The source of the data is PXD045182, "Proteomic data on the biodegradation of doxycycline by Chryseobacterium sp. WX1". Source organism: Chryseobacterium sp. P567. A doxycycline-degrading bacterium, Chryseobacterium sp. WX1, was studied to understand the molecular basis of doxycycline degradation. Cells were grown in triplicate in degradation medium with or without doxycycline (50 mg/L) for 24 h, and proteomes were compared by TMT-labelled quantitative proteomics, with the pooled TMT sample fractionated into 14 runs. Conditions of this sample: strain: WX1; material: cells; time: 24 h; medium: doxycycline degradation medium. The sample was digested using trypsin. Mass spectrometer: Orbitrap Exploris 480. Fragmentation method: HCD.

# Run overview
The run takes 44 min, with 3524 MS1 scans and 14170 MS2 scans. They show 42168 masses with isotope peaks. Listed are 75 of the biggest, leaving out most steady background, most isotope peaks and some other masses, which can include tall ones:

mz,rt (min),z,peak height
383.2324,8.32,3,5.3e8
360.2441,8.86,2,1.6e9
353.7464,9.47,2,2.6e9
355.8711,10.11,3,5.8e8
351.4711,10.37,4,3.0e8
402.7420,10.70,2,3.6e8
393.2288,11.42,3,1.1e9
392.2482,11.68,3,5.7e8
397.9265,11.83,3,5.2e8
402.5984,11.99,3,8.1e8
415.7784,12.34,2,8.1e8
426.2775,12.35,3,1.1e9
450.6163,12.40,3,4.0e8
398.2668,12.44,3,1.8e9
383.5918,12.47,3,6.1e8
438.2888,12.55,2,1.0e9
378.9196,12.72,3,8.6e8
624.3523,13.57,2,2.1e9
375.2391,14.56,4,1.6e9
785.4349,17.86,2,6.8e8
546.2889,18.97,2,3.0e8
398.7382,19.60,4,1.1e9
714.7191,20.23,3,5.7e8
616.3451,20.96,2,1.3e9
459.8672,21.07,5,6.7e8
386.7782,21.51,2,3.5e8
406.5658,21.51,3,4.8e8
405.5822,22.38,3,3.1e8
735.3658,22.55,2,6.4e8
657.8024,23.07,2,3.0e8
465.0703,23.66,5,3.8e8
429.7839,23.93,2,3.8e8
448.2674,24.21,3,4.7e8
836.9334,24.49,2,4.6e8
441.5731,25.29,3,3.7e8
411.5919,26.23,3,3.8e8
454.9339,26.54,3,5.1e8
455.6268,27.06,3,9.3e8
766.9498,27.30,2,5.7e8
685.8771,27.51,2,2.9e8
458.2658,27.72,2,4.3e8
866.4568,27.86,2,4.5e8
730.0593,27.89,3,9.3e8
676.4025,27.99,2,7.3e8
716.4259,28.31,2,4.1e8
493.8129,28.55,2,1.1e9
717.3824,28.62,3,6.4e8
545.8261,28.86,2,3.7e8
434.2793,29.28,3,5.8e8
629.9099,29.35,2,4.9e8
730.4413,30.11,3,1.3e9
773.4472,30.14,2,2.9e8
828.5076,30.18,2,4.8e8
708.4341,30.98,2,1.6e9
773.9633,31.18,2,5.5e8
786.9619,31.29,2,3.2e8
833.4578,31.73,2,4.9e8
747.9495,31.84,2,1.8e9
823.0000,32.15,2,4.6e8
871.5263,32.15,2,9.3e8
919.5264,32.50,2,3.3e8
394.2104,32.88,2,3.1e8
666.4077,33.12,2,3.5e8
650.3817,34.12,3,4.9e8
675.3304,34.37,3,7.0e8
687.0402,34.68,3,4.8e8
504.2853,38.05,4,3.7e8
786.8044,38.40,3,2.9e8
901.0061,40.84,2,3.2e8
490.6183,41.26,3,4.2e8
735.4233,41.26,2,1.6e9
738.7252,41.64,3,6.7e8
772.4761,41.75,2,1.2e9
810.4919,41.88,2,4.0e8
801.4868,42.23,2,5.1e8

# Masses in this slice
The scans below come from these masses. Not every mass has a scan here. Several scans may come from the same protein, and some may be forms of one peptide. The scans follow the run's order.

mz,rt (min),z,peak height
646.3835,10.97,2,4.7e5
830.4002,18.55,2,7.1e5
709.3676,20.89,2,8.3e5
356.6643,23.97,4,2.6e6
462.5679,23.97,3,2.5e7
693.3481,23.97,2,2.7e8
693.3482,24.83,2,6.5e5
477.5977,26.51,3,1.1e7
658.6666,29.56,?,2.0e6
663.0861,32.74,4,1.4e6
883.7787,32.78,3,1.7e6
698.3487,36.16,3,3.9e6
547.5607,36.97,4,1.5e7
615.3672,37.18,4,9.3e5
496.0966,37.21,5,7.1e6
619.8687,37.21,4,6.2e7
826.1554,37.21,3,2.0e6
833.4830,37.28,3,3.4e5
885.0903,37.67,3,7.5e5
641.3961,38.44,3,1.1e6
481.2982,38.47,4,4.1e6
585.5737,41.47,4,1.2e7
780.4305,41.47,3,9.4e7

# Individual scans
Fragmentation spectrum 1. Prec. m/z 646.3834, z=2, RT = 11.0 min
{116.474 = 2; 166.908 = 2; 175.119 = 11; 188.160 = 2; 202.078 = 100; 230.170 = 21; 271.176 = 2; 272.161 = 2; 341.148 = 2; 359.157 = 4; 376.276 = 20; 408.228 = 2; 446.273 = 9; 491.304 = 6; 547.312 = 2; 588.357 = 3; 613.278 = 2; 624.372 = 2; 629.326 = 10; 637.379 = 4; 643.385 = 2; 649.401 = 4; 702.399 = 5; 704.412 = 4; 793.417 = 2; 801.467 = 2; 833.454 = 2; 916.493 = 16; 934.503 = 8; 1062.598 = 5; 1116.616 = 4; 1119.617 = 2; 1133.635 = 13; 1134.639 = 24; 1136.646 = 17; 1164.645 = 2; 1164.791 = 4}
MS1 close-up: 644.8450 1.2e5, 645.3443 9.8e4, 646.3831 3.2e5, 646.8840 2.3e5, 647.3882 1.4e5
Assigned peaks:
376.276 → y1
491.304 → y2
704.412 → y4
833.454 → y5
934.503 → y6
588.357 → b3
702.399 → b4
801.467 → b5
916.493 → b6
408.228 → y5-H2O++
637.379 → parent-H2O++
230.170 → intact tag
Proposed sequence: K[TMT6plex]TENVDK[TMT6plex]
Match probability: 0.70
Alternatives: [TMT6plex]-KTENVDK[TMT6plex] (0.25)
Too few site-determining ions to place the modification firmly.
Source protein: Polyprenyl synthetase family protein (EU348_16945, A0A411DR19, Chryseobacterium indologenes)

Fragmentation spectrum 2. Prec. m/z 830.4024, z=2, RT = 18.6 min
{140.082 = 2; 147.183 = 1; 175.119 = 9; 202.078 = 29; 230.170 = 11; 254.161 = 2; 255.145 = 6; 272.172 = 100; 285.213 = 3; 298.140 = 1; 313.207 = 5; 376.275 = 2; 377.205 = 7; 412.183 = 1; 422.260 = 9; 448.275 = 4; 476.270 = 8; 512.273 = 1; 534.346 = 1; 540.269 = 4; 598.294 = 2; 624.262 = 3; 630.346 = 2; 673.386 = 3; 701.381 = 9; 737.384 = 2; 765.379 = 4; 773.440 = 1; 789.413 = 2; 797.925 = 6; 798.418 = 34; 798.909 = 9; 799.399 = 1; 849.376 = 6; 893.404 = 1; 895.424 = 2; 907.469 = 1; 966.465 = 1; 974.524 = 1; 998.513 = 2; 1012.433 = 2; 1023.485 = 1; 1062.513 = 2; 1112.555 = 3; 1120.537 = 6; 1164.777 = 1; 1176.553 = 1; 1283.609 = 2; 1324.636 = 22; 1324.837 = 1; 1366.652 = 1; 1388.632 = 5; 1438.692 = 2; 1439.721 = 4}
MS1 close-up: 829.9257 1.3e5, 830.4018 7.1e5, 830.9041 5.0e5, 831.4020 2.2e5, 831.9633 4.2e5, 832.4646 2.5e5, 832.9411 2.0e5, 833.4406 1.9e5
Assigned peaks:
175.119 → y1
272.172 → y2
598.294 → y5
895.424 → y8
966.465 → y9
1023.485 → y10
1120.537 → y11
1283.609 → y12
377.205 → b1
540.269 → b2
765.379 → b5
1062.513 → b8
1176.553 → b9
1388.632 → b11
254.161 → y2-H2O
255.145 → y2-NH3
476.270 → b2-CH4SO
630.346 → b4-CH4SO
701.381 → b5-CH4SO
998.513 → b8-CH4SO
1112.555 → b9-CH4SO
1324.636 → b11-CH4SO
512.273 → a2
737.384 → a5
298.140 → internal-PAQ[Deamidated]
412.183 → internal-PAQ[Deamidated]N
624.262 → internal-PAQ[Deamidated]NPD
230.170 → intact tag
Proposed sequence: [TMT6plex]-M[Oxidation]YPGAPAQ[Deamidated]NPDPR
Match probability: 0.95
Source protein: DUF3341 domain-containing protein (EG352_15720, A0A1Z3W6S6, Chryseobacterium indologenes)

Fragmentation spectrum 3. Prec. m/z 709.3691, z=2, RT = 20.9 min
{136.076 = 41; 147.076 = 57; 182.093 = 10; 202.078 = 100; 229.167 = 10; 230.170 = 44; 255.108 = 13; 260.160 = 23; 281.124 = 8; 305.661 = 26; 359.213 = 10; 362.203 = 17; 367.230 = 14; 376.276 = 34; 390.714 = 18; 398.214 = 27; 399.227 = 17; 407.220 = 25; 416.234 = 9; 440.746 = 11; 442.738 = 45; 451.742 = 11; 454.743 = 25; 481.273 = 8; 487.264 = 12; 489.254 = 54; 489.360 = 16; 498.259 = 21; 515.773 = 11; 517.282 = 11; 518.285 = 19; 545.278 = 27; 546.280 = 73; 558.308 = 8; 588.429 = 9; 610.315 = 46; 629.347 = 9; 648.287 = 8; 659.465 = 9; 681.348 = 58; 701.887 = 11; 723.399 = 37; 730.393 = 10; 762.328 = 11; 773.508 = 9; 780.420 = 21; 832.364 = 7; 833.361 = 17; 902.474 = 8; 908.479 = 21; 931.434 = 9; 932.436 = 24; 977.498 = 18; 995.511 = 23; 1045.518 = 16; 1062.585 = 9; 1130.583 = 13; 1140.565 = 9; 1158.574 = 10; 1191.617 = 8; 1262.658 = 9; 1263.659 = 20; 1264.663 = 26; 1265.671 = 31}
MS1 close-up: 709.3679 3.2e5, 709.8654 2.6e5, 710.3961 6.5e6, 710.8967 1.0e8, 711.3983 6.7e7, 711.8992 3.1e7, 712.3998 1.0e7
Assigned peaks:
147.076 → y1
260.160 → y2
367.230 → b1
481.273 → b2
610.315 → b3
723.399 → b4
780.420 → b5
390.714 → b5++
908.479 → b6
454.743 → b6++
995.511 → b7
498.259 → b7++
1158.574 → b8
977.498 → b7-H2O
489.254 → b7-H2O++
1140.565 → b8-H2O
1130.583 → a8
136.076 → imm. Y
230.170 → intact tag
Proposed sequence: [TMT6plex]-HNEIGQSYLQ
Match probability: 0.99
Source protein: Polyprenyl synthetase family protein (EU348_16945, A0A411DR19, Chryseobacterium indologenes)

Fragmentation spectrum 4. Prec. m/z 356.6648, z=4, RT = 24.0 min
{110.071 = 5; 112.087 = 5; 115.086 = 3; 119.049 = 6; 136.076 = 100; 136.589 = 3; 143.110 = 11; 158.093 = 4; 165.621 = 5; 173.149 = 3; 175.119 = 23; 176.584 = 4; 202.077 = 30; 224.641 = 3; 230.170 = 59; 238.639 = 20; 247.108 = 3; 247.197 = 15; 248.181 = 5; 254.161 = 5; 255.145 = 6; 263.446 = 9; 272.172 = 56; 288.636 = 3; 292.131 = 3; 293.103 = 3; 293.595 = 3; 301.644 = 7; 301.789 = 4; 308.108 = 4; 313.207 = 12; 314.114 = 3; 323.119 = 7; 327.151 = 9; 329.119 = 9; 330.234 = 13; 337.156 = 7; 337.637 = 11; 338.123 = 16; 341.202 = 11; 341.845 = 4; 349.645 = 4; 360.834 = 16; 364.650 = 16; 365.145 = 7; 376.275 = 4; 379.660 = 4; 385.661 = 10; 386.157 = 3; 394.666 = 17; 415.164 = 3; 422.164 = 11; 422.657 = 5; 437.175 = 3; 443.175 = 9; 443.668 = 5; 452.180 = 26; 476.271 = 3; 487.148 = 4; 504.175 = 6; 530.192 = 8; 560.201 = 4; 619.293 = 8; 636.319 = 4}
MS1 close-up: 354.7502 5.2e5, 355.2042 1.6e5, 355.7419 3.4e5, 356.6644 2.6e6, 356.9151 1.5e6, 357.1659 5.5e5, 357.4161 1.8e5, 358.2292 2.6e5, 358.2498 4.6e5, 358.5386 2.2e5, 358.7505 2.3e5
Assigned peaks:
175.119 → y1
272.172 → y2
136.589 → y2++
338.123 → y5++
394.666 → y6++
452.180 → y7++
636.319 → b3
158.093 → y1-NH3
254.161 → y2-H2O
255.145 → y2-NH3
329.119 → y5-H2O++
385.661 → y6-H2O++
386.157 → y6-NH3++
443.175 → y7-H2O++
443.668 → y7-NH3++
619.293 → b3-NH3
330.234 → a1
112.087 → imm. R-NH3
136.076 → imm. Y
230.170 → intact tag
Proposed sequence: [TMT6plex]-QYDLSYDPR with a calcium ion in place of two protons (+37.947 Da); the site is not settled
Match probability: 0.90
Source protein: Peptidase S8 (EU348_16830, A0A411DQV9, Chryseobacterium indologenes)

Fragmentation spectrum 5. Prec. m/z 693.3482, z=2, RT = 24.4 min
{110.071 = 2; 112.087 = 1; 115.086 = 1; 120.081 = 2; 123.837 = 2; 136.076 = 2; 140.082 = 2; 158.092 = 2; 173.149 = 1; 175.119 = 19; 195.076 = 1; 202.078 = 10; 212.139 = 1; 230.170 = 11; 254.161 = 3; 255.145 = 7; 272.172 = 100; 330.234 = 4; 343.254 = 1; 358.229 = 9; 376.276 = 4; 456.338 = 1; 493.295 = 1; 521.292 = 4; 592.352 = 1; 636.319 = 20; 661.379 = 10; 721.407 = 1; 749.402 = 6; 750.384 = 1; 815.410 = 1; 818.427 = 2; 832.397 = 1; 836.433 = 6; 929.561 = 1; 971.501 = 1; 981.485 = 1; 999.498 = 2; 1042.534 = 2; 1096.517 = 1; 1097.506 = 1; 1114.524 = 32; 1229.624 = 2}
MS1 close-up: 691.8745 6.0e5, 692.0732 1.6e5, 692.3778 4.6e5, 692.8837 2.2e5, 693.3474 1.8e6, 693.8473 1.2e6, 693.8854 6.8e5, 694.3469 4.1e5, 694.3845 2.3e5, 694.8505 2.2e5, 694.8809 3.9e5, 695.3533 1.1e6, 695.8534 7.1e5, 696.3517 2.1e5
Compared with scan 4, the neutral mass is about 37.95 Da lighter. Shared peaks include scan 4's b3, y1 and y2.
Assigned peaks:
175.119 → y1
272.172 → y2
750.384 → y6
358.229 → b1
521.292 → b2
636.319 → b3
749.402 → b4
836.433 → b5
999.498 → b6
1114.524 → b7
158.092 → y1-NH3
254.161 → y2-H2O
255.145 → y2-NH3
818.427 → b5-H2O
981.485 → b6-H2O
1096.517 → b7-H2O
1097.506 → b7-NH3
330.234 → a1
493.295 → a2
721.407 → a4
971.501 → a6
112.087 → imm. R-NH3
136.076 → imm. Y
230.170 → intact tag
Proposed sequence: [TMT6plex]-QYDLSYDPR
Match probability: 0.99
Source protein: Peptidase S8 (EU348_16830, A0A411DQV9, Chryseobacterium indologenes)

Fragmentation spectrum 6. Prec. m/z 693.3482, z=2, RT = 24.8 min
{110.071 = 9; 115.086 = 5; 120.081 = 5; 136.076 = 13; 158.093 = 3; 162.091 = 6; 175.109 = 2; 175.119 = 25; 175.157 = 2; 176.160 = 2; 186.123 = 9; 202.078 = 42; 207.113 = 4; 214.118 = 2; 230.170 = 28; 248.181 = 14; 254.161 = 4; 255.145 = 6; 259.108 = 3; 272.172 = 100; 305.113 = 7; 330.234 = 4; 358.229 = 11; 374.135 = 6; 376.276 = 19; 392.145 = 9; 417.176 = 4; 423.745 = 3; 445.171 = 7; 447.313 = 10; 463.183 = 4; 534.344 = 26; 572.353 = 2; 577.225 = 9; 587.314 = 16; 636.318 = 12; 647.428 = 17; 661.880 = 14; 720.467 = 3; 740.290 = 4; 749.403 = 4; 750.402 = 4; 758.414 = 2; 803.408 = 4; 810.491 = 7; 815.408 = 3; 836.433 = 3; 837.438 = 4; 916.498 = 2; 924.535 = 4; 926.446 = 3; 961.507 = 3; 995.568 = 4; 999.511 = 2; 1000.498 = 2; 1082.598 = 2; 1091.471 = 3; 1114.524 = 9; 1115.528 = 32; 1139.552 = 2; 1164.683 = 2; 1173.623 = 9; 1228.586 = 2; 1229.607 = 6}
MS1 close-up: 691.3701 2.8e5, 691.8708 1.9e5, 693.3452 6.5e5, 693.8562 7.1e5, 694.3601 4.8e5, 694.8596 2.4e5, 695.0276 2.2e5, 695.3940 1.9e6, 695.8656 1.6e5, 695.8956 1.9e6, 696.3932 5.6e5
The same precursor as scan 5 and at about the same time. Shared peaks include that scan's b1, b3, b4, b5, b7, y1 and y2.
Assigned peaks:
175.119 → y1
272.172 → y2
358.229 → b1
636.318 → b3
749.403 → b4
836.433 → b5
1114.524 → b7
158.093 → y1-NH3
254.161 → y2-H2O
255.145 → y2-NH3
330.234 → a1
463.183 → internal-SYDP
136.076 → imm. Y
230.170 → intact tag
Proposed sequence: [TMT6plex]-QYDLSYDPR
Match probability: 0.90
Source protein: Peptidase S8 (EU348_16830, A0A411DQV9, Chryseobacterium indologenes)

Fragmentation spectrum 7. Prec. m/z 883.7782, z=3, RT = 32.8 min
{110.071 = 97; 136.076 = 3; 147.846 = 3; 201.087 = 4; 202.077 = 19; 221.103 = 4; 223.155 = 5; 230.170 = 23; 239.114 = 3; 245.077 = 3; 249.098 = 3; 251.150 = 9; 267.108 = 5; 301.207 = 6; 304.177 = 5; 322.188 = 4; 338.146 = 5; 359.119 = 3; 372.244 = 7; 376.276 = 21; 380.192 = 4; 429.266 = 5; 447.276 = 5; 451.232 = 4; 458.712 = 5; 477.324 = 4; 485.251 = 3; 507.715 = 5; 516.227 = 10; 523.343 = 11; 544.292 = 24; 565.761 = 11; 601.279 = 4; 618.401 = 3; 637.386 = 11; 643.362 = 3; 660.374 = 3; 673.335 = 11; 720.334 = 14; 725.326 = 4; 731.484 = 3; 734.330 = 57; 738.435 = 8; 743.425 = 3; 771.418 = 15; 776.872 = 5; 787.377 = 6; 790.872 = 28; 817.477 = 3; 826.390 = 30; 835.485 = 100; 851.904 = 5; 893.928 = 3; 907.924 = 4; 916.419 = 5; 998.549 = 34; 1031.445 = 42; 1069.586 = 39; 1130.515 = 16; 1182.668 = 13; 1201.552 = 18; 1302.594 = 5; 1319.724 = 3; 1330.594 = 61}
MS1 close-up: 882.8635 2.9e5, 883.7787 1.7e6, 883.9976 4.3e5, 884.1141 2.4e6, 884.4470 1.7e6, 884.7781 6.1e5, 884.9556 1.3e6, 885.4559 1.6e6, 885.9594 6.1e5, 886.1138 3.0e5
Assigned peaks:
376.276 → y1
523.343 → y2
637.386 → y3
738.435 → y4
835.485 → y5
998.549 → y6
1069.586 → y7
1182.668 → y8
1319.724 → y9
660.374 → y9++
301.207 → b1
372.244 → b2
429.266 → b3
544.292 → b4
673.335 → b5
787.377 → b6
916.419 → b7
1031.445 → b8
1130.515 → b9
1201.552 → b10
1330.594 → b11
734.330 → b12++
790.872 → b13++
826.390 → b14++
907.924 → b15++
817.477 → y5-H2O
725.326 → b12-H2O++
1302.594 → a11
201.087 → internal-AE
223.155 → internal-HL-CO
239.114 → internal-EH-CO
245.077 → internal-N[Deamidated]E
249.098 → internal-EH-H2O
251.150 → internal-HL
267.108 → internal-EH
322.188 → internal-HLA
338.146 → internal-AEH
359.119 → internal-N[Deamidated]EN
380.192 → internal-EHL
451.232 → internal-AEHL
485.251 → internal-HLAY
110.071 → imm. H
136.076 → imm. Y
230.170 → intact tag
Proposed sequence: [TMT6plex]-AAGN[Deamidated]ENEDVAEHLAYPTNFK[TMT6plex]
Match probability: 0.99
Source protein: Peptidase S8 (EU348_16830, A0A411DQV9, Chryseobacterium indologenes)

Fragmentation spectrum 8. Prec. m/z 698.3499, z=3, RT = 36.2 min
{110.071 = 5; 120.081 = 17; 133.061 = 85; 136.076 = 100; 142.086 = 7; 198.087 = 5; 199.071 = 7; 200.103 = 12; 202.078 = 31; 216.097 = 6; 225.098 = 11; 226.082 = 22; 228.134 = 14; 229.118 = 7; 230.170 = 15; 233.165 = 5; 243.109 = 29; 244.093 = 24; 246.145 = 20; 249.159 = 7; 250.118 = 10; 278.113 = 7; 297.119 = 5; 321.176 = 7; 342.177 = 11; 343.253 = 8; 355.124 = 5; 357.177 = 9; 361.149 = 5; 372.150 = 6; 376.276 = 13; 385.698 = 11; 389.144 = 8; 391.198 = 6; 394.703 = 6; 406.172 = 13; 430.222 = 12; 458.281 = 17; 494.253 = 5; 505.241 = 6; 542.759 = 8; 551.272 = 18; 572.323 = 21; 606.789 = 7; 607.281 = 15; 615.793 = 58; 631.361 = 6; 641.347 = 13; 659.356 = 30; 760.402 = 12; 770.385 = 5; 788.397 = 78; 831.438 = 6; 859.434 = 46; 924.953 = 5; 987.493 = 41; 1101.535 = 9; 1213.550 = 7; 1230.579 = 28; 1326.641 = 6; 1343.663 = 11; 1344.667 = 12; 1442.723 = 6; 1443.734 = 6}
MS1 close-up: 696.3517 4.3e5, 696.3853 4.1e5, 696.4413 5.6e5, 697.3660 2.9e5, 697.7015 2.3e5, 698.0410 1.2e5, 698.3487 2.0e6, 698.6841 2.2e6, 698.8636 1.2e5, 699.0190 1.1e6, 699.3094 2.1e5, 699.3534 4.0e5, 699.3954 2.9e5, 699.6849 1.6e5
Assigned peaks:
133.061 → y1
246.145 → y2
343.253 → b1
458.281 → b2
572.323 → b3
659.356 → b4
788.397 → b5
859.434 → b6
987.493 → b7
1101.535 → b8
1230.579 → b9
1343.663 → b10
1442.723 → b11
228.134 → y2-H2O
229.118 → y2-NH3
391.198 → y3-H2O
505.241 → y4-H2O
641.347 → b4-H2O
770.385 → b5-H2O
1213.550 → b9-NH3
1326.641 → b10-NH3
631.361 → a4
760.402 → a5
831.438 → a6
200.103 → internal-AQ
216.097 → internal-NE-CO
226.082 → internal-NE-H2O
243.109 → internal-QN
244.093 → internal-NE
250.118 → internal-NY-CO
278.113 → internal-NY
342.177 → internal-VQN
357.177 → internal-NEL
372.150 → internal-QNE
406.172 → internal-QNY
136.076 → imm. Y
230.170 → intact tag
1344.667 → b10 13C
1443.734 → b11 13C
Proposed sequence: [TMT6plex]-LDNSEAQNELVQNYLN
Match probability: 0.99
Source protein: ATP synthase subunit b (atpF, A0A1Z3W0T9, Chryseobacterium indologenes)

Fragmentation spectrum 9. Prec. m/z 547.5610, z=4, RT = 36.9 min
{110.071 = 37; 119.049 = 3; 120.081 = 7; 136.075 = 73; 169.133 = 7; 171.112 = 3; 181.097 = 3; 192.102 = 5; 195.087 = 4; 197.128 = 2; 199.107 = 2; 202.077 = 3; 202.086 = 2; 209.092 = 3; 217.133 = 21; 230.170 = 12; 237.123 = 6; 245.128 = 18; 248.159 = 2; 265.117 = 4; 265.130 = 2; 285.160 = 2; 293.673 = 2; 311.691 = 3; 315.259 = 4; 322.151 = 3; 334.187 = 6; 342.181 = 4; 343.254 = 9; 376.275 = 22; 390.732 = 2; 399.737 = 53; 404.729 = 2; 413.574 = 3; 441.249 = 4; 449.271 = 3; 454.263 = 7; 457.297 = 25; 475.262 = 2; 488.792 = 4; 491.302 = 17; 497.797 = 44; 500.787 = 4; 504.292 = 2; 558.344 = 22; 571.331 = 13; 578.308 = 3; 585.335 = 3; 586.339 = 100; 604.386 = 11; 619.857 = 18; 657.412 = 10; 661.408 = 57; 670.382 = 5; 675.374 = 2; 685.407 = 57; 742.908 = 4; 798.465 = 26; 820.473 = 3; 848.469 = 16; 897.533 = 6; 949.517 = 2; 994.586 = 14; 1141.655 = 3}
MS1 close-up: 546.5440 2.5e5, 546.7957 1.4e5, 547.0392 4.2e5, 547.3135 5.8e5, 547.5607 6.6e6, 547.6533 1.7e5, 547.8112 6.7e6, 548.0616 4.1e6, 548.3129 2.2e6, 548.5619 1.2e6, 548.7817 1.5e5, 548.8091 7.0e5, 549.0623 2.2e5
Assigned peaks:
376.275 → y1
491.302 → y2
604.386 → y3
661.408 → y4
798.465 → y5
399.737 → y5++
897.533 → y6
449.271 → y6++
994.586 → y7
497.797 → y7++
1141.655 → y8
571.331 → y8++
619.857 → y9++
413.574 → y9+++
670.382 → y10++
343.254 → b1
457.297 → b2
586.339 → b3
685.407 → b4
848.469 → b5
949.517 → b6
390.732 → y5-H2O++
488.792 → y7-H2O++
742.908 → y11-H2O++
315.259 → a1
558.344 → a3
657.412 → a4
820.473 → a5
169.133 → internal-PV-CO
171.112 → internal-GL
181.097 → internal-TP-H2O
195.087 → internal-HG
197.128 → internal-PV
199.107 → internal-TP
217.133 → internal-PF-CO
237.123 → internal-YT-CO
245.128 → internal-PF
265.117 → internal-YT
334.187 → internal-PVH
342.181 → internal-PFP
441.249 → internal-PFPV
504.292 → internal-PVHGL
578.308 → internal-PFPVH
110.071 → imm. H
120.081 → imm. F
136.075 → imm. Y
230.170 → intact tag
Proposed sequence: [TMT6plex]-INEVYTPFPVHGLDK[TMT6plex]
Match probability: 0.99
Source protein: DUF3341 domain-containing protein (EG352_15720, A0A1Z3W6S6, Chryseobacterium indologenes)

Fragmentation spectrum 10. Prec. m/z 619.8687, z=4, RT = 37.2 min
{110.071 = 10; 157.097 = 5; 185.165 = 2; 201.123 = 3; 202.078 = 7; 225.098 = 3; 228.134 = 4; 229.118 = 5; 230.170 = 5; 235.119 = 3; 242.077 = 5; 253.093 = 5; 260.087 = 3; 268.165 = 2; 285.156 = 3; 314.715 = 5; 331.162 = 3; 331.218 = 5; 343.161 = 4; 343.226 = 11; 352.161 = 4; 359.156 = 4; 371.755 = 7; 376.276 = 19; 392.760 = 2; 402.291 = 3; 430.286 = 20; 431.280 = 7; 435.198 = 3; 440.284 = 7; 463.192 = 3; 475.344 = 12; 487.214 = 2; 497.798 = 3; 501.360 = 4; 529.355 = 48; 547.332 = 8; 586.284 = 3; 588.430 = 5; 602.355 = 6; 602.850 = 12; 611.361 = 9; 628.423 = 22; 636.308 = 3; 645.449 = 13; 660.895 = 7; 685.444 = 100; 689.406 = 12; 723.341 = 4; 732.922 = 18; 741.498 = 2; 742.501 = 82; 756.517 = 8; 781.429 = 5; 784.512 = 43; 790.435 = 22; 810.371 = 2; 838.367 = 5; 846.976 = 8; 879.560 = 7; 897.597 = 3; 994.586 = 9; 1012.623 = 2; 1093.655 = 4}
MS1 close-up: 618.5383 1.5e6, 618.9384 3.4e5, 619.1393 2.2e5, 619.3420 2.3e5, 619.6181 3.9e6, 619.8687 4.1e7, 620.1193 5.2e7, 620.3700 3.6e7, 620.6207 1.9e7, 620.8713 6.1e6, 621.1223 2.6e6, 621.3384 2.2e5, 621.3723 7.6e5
Assigned peaks:
376.276 → y1
475.344 → y2
588.430 → y3
645.449 → y4
742.501 → y5
371.755 → y5++
879.560 → y6
440.284 → y6++
994.586 → y7
497.798 → y7++
1093.655 → y8
547.332 → y8++
611.361 → y9++
660.895 → y10++
689.406 → y11++
732.922 → y12++
790.435 → y13++
846.976 → y14++
331.218 → b1
430.286 → b2
529.355 → b3
628.423 → b4
685.444 → b5
784.512 → b6
897.597 → b7
1012.623 → b8
314.715 → y4-NH3++
602.355 → y9-H2O++
602.850 → y9-NH3++
781.429 → y13-H2O++
402.291 → a2
501.360 → a3
756.517 → a6
157.097 → internal-VG
201.123 → internal-LD-CO
225.098 → internal-DH-CO
228.134 → internal-VQ
229.118 → internal-LD
235.119 → internal-HP
242.077 → internal-DSG-H2O
253.093 → internal-DH
260.087 → internal-DSG
268.165 → internal-PGL
285.156 → internal-GVQ
343.161 → internal-QVD
352.161 → internal-VDH
359.156 → internal-DSGV
110.071 → imm. H
230.170 → intact tag
Proposed sequence: [TMT6plex]-TVVVGVLDSGVQVDHPGLVK[TMT6plex]
Match probability: 0.99
Source protein: Peptidase S8 (EU348_16830, A0A411DQV9, Chryseobacterium indologenes)

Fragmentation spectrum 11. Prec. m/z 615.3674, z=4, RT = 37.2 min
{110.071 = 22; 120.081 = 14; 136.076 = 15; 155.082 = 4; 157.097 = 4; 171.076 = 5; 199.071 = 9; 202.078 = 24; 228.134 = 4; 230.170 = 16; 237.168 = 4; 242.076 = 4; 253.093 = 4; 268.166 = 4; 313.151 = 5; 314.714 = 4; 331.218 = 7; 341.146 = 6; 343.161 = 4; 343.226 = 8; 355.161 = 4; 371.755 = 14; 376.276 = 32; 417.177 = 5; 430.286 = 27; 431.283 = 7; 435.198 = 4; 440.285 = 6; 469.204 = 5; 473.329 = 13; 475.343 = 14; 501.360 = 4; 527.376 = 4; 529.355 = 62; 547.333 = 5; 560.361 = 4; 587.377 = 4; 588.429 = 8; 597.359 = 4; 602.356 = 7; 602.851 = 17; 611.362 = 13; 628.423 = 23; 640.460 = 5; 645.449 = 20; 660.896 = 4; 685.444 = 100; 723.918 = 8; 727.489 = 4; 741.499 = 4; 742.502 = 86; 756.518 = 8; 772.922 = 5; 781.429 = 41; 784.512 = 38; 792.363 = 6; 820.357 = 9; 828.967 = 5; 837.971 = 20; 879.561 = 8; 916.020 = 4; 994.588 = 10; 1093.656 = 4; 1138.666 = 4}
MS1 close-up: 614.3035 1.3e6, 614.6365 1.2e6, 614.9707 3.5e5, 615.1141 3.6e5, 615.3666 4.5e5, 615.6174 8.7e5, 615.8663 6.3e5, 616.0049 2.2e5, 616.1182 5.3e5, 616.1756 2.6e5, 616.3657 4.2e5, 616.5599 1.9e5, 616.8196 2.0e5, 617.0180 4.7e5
Against scan 10, the neutral mass is about 18.01 Da lighter. Recurring here: scan 10's y5++, y6, y6++, y7, y8, y8++, y9++ and y10++. Shifted by that mass, divided by the ion's charge: that scan's y12++ to 723.918, y13++ to 781.429, y14++ to 837.971.
Assigned peaks:
376.276 → y1
475.343 → y2
588.429 → y3
645.449 → y4
742.502 → y5
371.755 → y5++
879.561 → y6
440.285 → y6++
994.588 → y7
1093.656 → y8
547.333 → y8++
611.362 → y9++
660.896 → y10++
723.918 → y12++
781.429 → y13++
837.971 → y14++
916.020 → y16++
331.218 → b1
430.286 → b2
529.355 → b3
628.423 → b4
685.444 → b5
784.512 → b6
1138.666 → b10
314.714 → y4-NH3++
602.356 → y9-H2O++
602.851 → y9-NH3++
772.922 → y13-NH3++
828.967 → y14-H2O++
501.360 → a3
756.518 → a6
155.082 → internal-PG
157.097 → internal-VG
228.134 → internal-VQ
242.076 → internal-DS[Dehydrated]G
253.093 → internal-DH
268.166 → internal-PGL
341.146 → internal-DS[Dehydrated]GV
343.161 → internal-QVD
355.161 → internal-LDS[Dehydrated]G
110.071 → imm. H
230.170 → intact tag
Proposed sequence: [TMT6plex]-TVVVGVLDS[Dehydrated]GVQVDHPGLVK[TMT6plex]
Match probability: 0.85
Source protein: Peptidase S8 (EU348_16830, A0A411DQV9, Chryseobacterium indologenes)

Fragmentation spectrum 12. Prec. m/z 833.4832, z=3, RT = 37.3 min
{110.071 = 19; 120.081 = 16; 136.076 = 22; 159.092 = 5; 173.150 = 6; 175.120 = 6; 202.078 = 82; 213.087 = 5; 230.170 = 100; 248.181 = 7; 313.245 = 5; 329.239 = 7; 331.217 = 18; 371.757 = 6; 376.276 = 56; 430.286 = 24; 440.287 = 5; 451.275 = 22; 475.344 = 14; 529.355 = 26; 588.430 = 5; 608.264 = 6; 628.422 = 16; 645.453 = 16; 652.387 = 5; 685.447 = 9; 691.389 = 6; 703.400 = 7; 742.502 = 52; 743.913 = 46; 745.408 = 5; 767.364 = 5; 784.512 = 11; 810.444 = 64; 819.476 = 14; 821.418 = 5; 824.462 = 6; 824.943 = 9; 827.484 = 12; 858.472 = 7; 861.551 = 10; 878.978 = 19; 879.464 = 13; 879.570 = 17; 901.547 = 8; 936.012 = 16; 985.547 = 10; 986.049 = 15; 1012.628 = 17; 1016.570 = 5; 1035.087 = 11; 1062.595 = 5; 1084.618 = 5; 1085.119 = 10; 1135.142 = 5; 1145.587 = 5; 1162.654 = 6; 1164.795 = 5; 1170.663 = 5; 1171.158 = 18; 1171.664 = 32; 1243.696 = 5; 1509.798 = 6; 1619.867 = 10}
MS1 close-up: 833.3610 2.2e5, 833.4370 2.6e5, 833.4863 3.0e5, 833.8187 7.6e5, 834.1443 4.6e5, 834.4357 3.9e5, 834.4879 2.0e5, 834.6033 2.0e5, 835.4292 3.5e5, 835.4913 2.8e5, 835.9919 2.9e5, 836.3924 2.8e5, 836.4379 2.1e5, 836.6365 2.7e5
Compared with scan 10, the neutral mass is about 21.98 Da heavier. The peaks in common include scan 10's y1, y2, y3, y4, y5, y5++, y6 and y6++. Shifted by that mass, divided by the ion's charge: scan 10's y7 to 1016.570, y12++ to 743.913.
Assigned peaks:
376.276 → y1
475.344 → y2
588.430 → y3
645.453 → y4
742.502 → y5
371.757 → y5++
879.570 → y6
440.287 → y6++
1016.570 → y7
1243.696 → y9
743.913 → y12++
936.012 → y16++
985.547 → y17++
1035.087 → y18++
1084.618 → y19++
331.217 → b1
430.286 → b2
529.355 → b3
628.422 → b4
685.447 → b5
784.512 → b6
1012.628 → b8
1619.867 → b14
878.978 → b15++
691.389 → y11-H2O++
827.484 → parent-H2O+++
110.071 → imm. H
230.170 → intact tag
986.049 → y17++ 13C
1085.119 → y19++ 13C
Proposed sequence: [TMT6plex]-TVVVGVLDSGVQVDHPGLVK[TMT6plex] with a sodium ion in place of a proton (+21.982 Da); the site is not settled
Match probability: 0.90
Source protein: Peptidase S8 (EU348_16830, A0A411DQV9, Chryseobacterium indologenes)

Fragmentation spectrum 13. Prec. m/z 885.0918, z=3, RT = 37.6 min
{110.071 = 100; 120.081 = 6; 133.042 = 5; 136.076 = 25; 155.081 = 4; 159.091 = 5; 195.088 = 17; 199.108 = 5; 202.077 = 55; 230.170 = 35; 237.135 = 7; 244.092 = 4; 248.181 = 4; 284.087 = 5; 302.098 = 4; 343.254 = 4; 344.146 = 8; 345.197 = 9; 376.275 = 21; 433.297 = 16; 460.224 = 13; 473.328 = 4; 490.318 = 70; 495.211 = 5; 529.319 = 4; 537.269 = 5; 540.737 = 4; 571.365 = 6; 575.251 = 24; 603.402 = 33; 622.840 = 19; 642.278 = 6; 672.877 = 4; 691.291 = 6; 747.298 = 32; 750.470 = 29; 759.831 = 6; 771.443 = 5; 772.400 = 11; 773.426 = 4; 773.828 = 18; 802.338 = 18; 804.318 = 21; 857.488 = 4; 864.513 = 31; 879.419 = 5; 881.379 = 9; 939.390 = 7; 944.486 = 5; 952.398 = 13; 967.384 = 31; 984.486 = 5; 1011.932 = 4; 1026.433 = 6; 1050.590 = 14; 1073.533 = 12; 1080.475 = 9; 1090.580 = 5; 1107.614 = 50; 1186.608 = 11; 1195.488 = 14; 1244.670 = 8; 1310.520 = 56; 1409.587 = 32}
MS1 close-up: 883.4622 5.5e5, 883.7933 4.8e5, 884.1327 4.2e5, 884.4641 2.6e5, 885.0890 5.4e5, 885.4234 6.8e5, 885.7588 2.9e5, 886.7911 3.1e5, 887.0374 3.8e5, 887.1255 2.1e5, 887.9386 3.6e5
Assigned peaks:
376.275 → y1
433.297 → y2
490.318 → y3
603.402 → y4
750.470 → y5
864.513 → y6
1050.590 → y7
1107.614 → y8
1244.670 → y9
622.840 → y9++
345.197 → b1
460.224 → b2
575.251 → b3
747.298 → b5
804.318 → b6
967.384 → b7
1080.475 → b8
1195.488 → b9
1310.520 → b10
1409.587 → b11
773.828 → b12++
802.338 → b13++
952.398 → b15++
1090.580 → y8-NH3
939.390 → a7
879.419 → parent-NH3+++
195.088 → internal-HG
237.135 → internal-VH
344.146 → internal-IDD
495.211 → internal-HGWN
110.071 → imm. H
120.081 → imm. F
136.076 → imm. Y
159.091 → imm. W
230.170 → intact tag
Proposed sequence: [TMT6plex]-DDDGN[Deamidated]GYIDDVHGWNFIGGK[TMT6plex]
Match probability: 0.98
Source protein: Peptidase S8 (EU348_16830, A0A411DQV9, Chryseobacterium indologenes)

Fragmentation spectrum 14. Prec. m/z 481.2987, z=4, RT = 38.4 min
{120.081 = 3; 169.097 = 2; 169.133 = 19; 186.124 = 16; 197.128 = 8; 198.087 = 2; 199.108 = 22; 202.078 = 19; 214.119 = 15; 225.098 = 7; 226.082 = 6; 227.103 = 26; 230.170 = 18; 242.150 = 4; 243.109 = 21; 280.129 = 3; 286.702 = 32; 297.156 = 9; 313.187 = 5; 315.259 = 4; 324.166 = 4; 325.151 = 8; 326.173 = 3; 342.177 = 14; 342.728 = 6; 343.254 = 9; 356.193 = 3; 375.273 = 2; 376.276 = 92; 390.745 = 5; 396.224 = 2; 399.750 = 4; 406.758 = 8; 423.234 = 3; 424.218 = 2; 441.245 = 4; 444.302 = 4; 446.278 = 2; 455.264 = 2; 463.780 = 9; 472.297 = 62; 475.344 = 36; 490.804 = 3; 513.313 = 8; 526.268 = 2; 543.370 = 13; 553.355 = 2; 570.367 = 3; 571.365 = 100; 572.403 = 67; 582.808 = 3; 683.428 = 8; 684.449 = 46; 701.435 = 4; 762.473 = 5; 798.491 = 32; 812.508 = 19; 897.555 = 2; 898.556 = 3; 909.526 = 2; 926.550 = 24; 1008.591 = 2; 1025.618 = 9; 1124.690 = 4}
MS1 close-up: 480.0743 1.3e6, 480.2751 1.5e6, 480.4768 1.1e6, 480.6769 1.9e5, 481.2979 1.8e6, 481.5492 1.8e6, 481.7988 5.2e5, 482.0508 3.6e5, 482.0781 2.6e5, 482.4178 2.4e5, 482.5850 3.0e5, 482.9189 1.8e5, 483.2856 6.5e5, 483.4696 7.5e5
Assigned peaks:
376.276 → y1
475.344 → y2
572.403 → y3
286.702 → y3++
701.435 → y4
798.491 → y5
399.750 → y5++
897.555 → y6
343.254 → b1
472.297 → b2
571.365 → b3
684.449 → b4
812.508 → b5
926.550 → b6
1025.618 → b7
1124.690 → b8
683.428 → y4-H2O
390.745 → y5-H2O++
553.355 → b3-H2O
909.526 → b6-NH3
1008.591 → b7-NH3
315.259 → a1
444.302 → a2
543.370 → a3
898.556 → a6
169.133 → internal-VP-CO
186.124 → internal-NV-CO
197.128 → internal-VP
199.108 → internal-PE-CO
214.119 → internal-NV
227.103 → internal-PE
242.150 → internal-IQ
243.109 → internal-QN
313.187 → internal-NVV
326.173 → internal-VPE
342.177 → internal-QNV
356.193 → internal-IQN
441.245 → internal-QNVV
455.264 → internal-VIQN
230.170 → intact tag
Proposed sequence: [TMT6plex]-IEVIQNVVPEPVK[TMT6plex]
Match probability: 0.99
Source protein: TonB family protein (EU348_01930, A0A411DI79, Chryseobacterium indologenes)

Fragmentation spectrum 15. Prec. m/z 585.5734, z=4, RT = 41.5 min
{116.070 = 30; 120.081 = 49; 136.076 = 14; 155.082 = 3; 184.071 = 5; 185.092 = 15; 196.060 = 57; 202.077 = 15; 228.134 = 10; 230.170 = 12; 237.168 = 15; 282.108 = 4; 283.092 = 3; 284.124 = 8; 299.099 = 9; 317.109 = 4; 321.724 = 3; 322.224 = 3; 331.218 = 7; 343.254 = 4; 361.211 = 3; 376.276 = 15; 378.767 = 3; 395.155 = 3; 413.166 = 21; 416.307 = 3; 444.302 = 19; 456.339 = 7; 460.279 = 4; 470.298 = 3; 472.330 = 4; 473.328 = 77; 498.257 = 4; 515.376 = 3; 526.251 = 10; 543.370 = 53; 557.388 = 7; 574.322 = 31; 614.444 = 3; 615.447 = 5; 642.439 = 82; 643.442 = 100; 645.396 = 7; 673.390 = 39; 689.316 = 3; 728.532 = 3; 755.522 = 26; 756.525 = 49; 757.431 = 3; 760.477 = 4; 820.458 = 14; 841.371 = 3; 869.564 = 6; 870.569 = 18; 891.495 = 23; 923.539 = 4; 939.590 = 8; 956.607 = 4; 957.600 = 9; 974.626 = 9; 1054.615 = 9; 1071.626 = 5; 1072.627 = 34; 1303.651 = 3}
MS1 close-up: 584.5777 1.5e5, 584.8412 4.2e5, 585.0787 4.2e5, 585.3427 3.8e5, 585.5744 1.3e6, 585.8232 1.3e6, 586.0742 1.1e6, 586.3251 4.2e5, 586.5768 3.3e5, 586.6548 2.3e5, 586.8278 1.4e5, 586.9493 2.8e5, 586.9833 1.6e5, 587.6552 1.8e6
Assigned peaks:
376.276 → y1
473.328 → y2
237.168 → y2++
760.477 → y5
923.539 → y6
361.211 → b1
460.279 → b2
574.322 → b3
673.390 → b4
820.458 → b5
891.495 → b6
1303.651 → b10
645.396 → a4
284.124 → internal-PGE
413.166 → internal-PGEE
526.251 → internal-PGEEI
689.316 → internal-PGEEIY
120.081 → imm. F
136.076 → imm. Y
230.170 → intact tag
Proposed sequence: [TMT6plex]-MVNVFAPGEEIYSTVPK[TMT6plex]
Match probability: 0.99
Source protein: Peptidase S8 (EU348_16830, A0A411DQV9, Chryseobacterium indologenes)

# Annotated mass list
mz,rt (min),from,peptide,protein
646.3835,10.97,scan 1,K[TMT6plex]TENVDK[TMT6plex] (site uncertain),Polyprenyl synthetase family protein (A0A411DR19)
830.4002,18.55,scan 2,[TMT6plex]-M[Oxidation]YPGAPAQ[Deamidated]NPDPR,DUF3341 domain-containing protein (A0A1Z3W6S6)
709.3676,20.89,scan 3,[TMT6plex]-HNEIGQSYLQ,Polyprenyl synthetase family protein (A0A411DR19)
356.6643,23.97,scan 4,[TMT6plex]-QYDLSYDPR with a calcium ion in place of two protons (+37.947 Da) (unlocalised),Peptidase S8 (A0A411DQV9)
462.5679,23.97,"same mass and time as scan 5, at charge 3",[TMT6plex]-QYDLSYDPR,Peptidase S8 (A0A411DQV9)
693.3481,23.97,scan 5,[TMT6plex]-QYDLSYDPR,Peptidase S8 (A0A411DQV9)
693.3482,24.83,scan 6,[TMT6plex]-QYDLSYDPR,Peptidase S8 (A0A411DQV9)
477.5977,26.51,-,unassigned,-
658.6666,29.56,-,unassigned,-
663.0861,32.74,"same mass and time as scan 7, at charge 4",[TMT6plex]-AAGN[Deamidated]ENEDVAEHLAYPTNFK[TMT6plex],Peptidase S8 (A0A411DQV9)
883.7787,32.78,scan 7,[TMT6plex]-AAGN[Deamidated]ENEDVAEHLAYPTNFK[TMT6plex],Peptidase S8 (A0A411DQV9)
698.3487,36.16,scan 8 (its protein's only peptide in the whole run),[TMT6plex]-LDNSEAQNELVQNYLN,atpF (rests on one peptide)
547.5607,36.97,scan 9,[TMT6plex]-INEVYTPFPVHGLDK[TMT6plex],DUF3341 domain-containing protein (A0A1Z3W6S6)
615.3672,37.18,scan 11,[TMT6plex]-TVVVGVLDS[Dehydrated]GVQVDHPGLVK[TMT6plex],Peptidase S8 (A0A411DQV9)
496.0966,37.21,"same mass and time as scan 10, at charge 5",[TMT6plex]-TVVVGVLDSGVQVDHPGLVK[TMT6plex],Peptidase S8 (A0A411DQV9)
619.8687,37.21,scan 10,[TMT6plex]-TVVVGVLDSGVQVDHPGLVK[TMT6plex],Peptidase S8 (A0A411DQV9)
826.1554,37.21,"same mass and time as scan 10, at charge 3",[TMT6plex]-TVVVGVLDSGVQVDHPGLVK[TMT6plex],Peptidase S8 (A0A411DQV9)
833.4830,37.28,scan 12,[TMT6plex]-TVVVGVLDSGVQVDHPGLVK[TMT6plex] with a sodium ion in place of a proton (+21.982 Da); the site is not settled,Peptidase S8 (A0A411DQV9)
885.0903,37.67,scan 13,[TMT6plex]-DDDGN[Deamidated]GYIDDVHGWNFIGGK[TMT6plex],Peptidase S8 (A0A411DQV9)
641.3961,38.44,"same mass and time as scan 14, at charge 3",[TMT6plex]-IEVIQNVVPEPVK[TMT6plex],TonB family protein (A0A411DI79)
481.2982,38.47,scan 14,[TMT6plex]-IEVIQNVVPEPVK[TMT6plex],TonB family protein (A0A411DI79)
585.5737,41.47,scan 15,[TMT6plex]-MVNVFAPGEEIYSTVPK[TMT6plex],Peptidase S8 (A0A411DQV9)
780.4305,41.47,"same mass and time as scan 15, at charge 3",[TMT6plex]-MVNVFAPGEEIYSTVPK[TMT6plex],Peptidase S8 (A0A411DQV9)

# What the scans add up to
- Scans 1 and 3: 2 peptides of Polyprenyl synthetase family protein (EU348_16945, A0A411DR19, Chryseobacterium indologenes). These scans cover residues 260-266 and 290-299 of its 323 residues.
- Scans 2 and 9: 2 peptides of DUF3341 domain-containing protein (EG352_15720, A0A1Z3W6S6, Chryseobacterium indologenes). These scans cover residues 31-45 and 126-138 of its 173 residues.
- Scans 4, 5, 6, 7, 10, 11, 12, 13 and 15: 5 peptides of Peptidase S8 (EU348_16830, A0A411DQV9, Chryseobacterium indologenes). These scans cover residues 69-88, 103-122, 267-275, 394-413 and 449-465 of its 560 residues.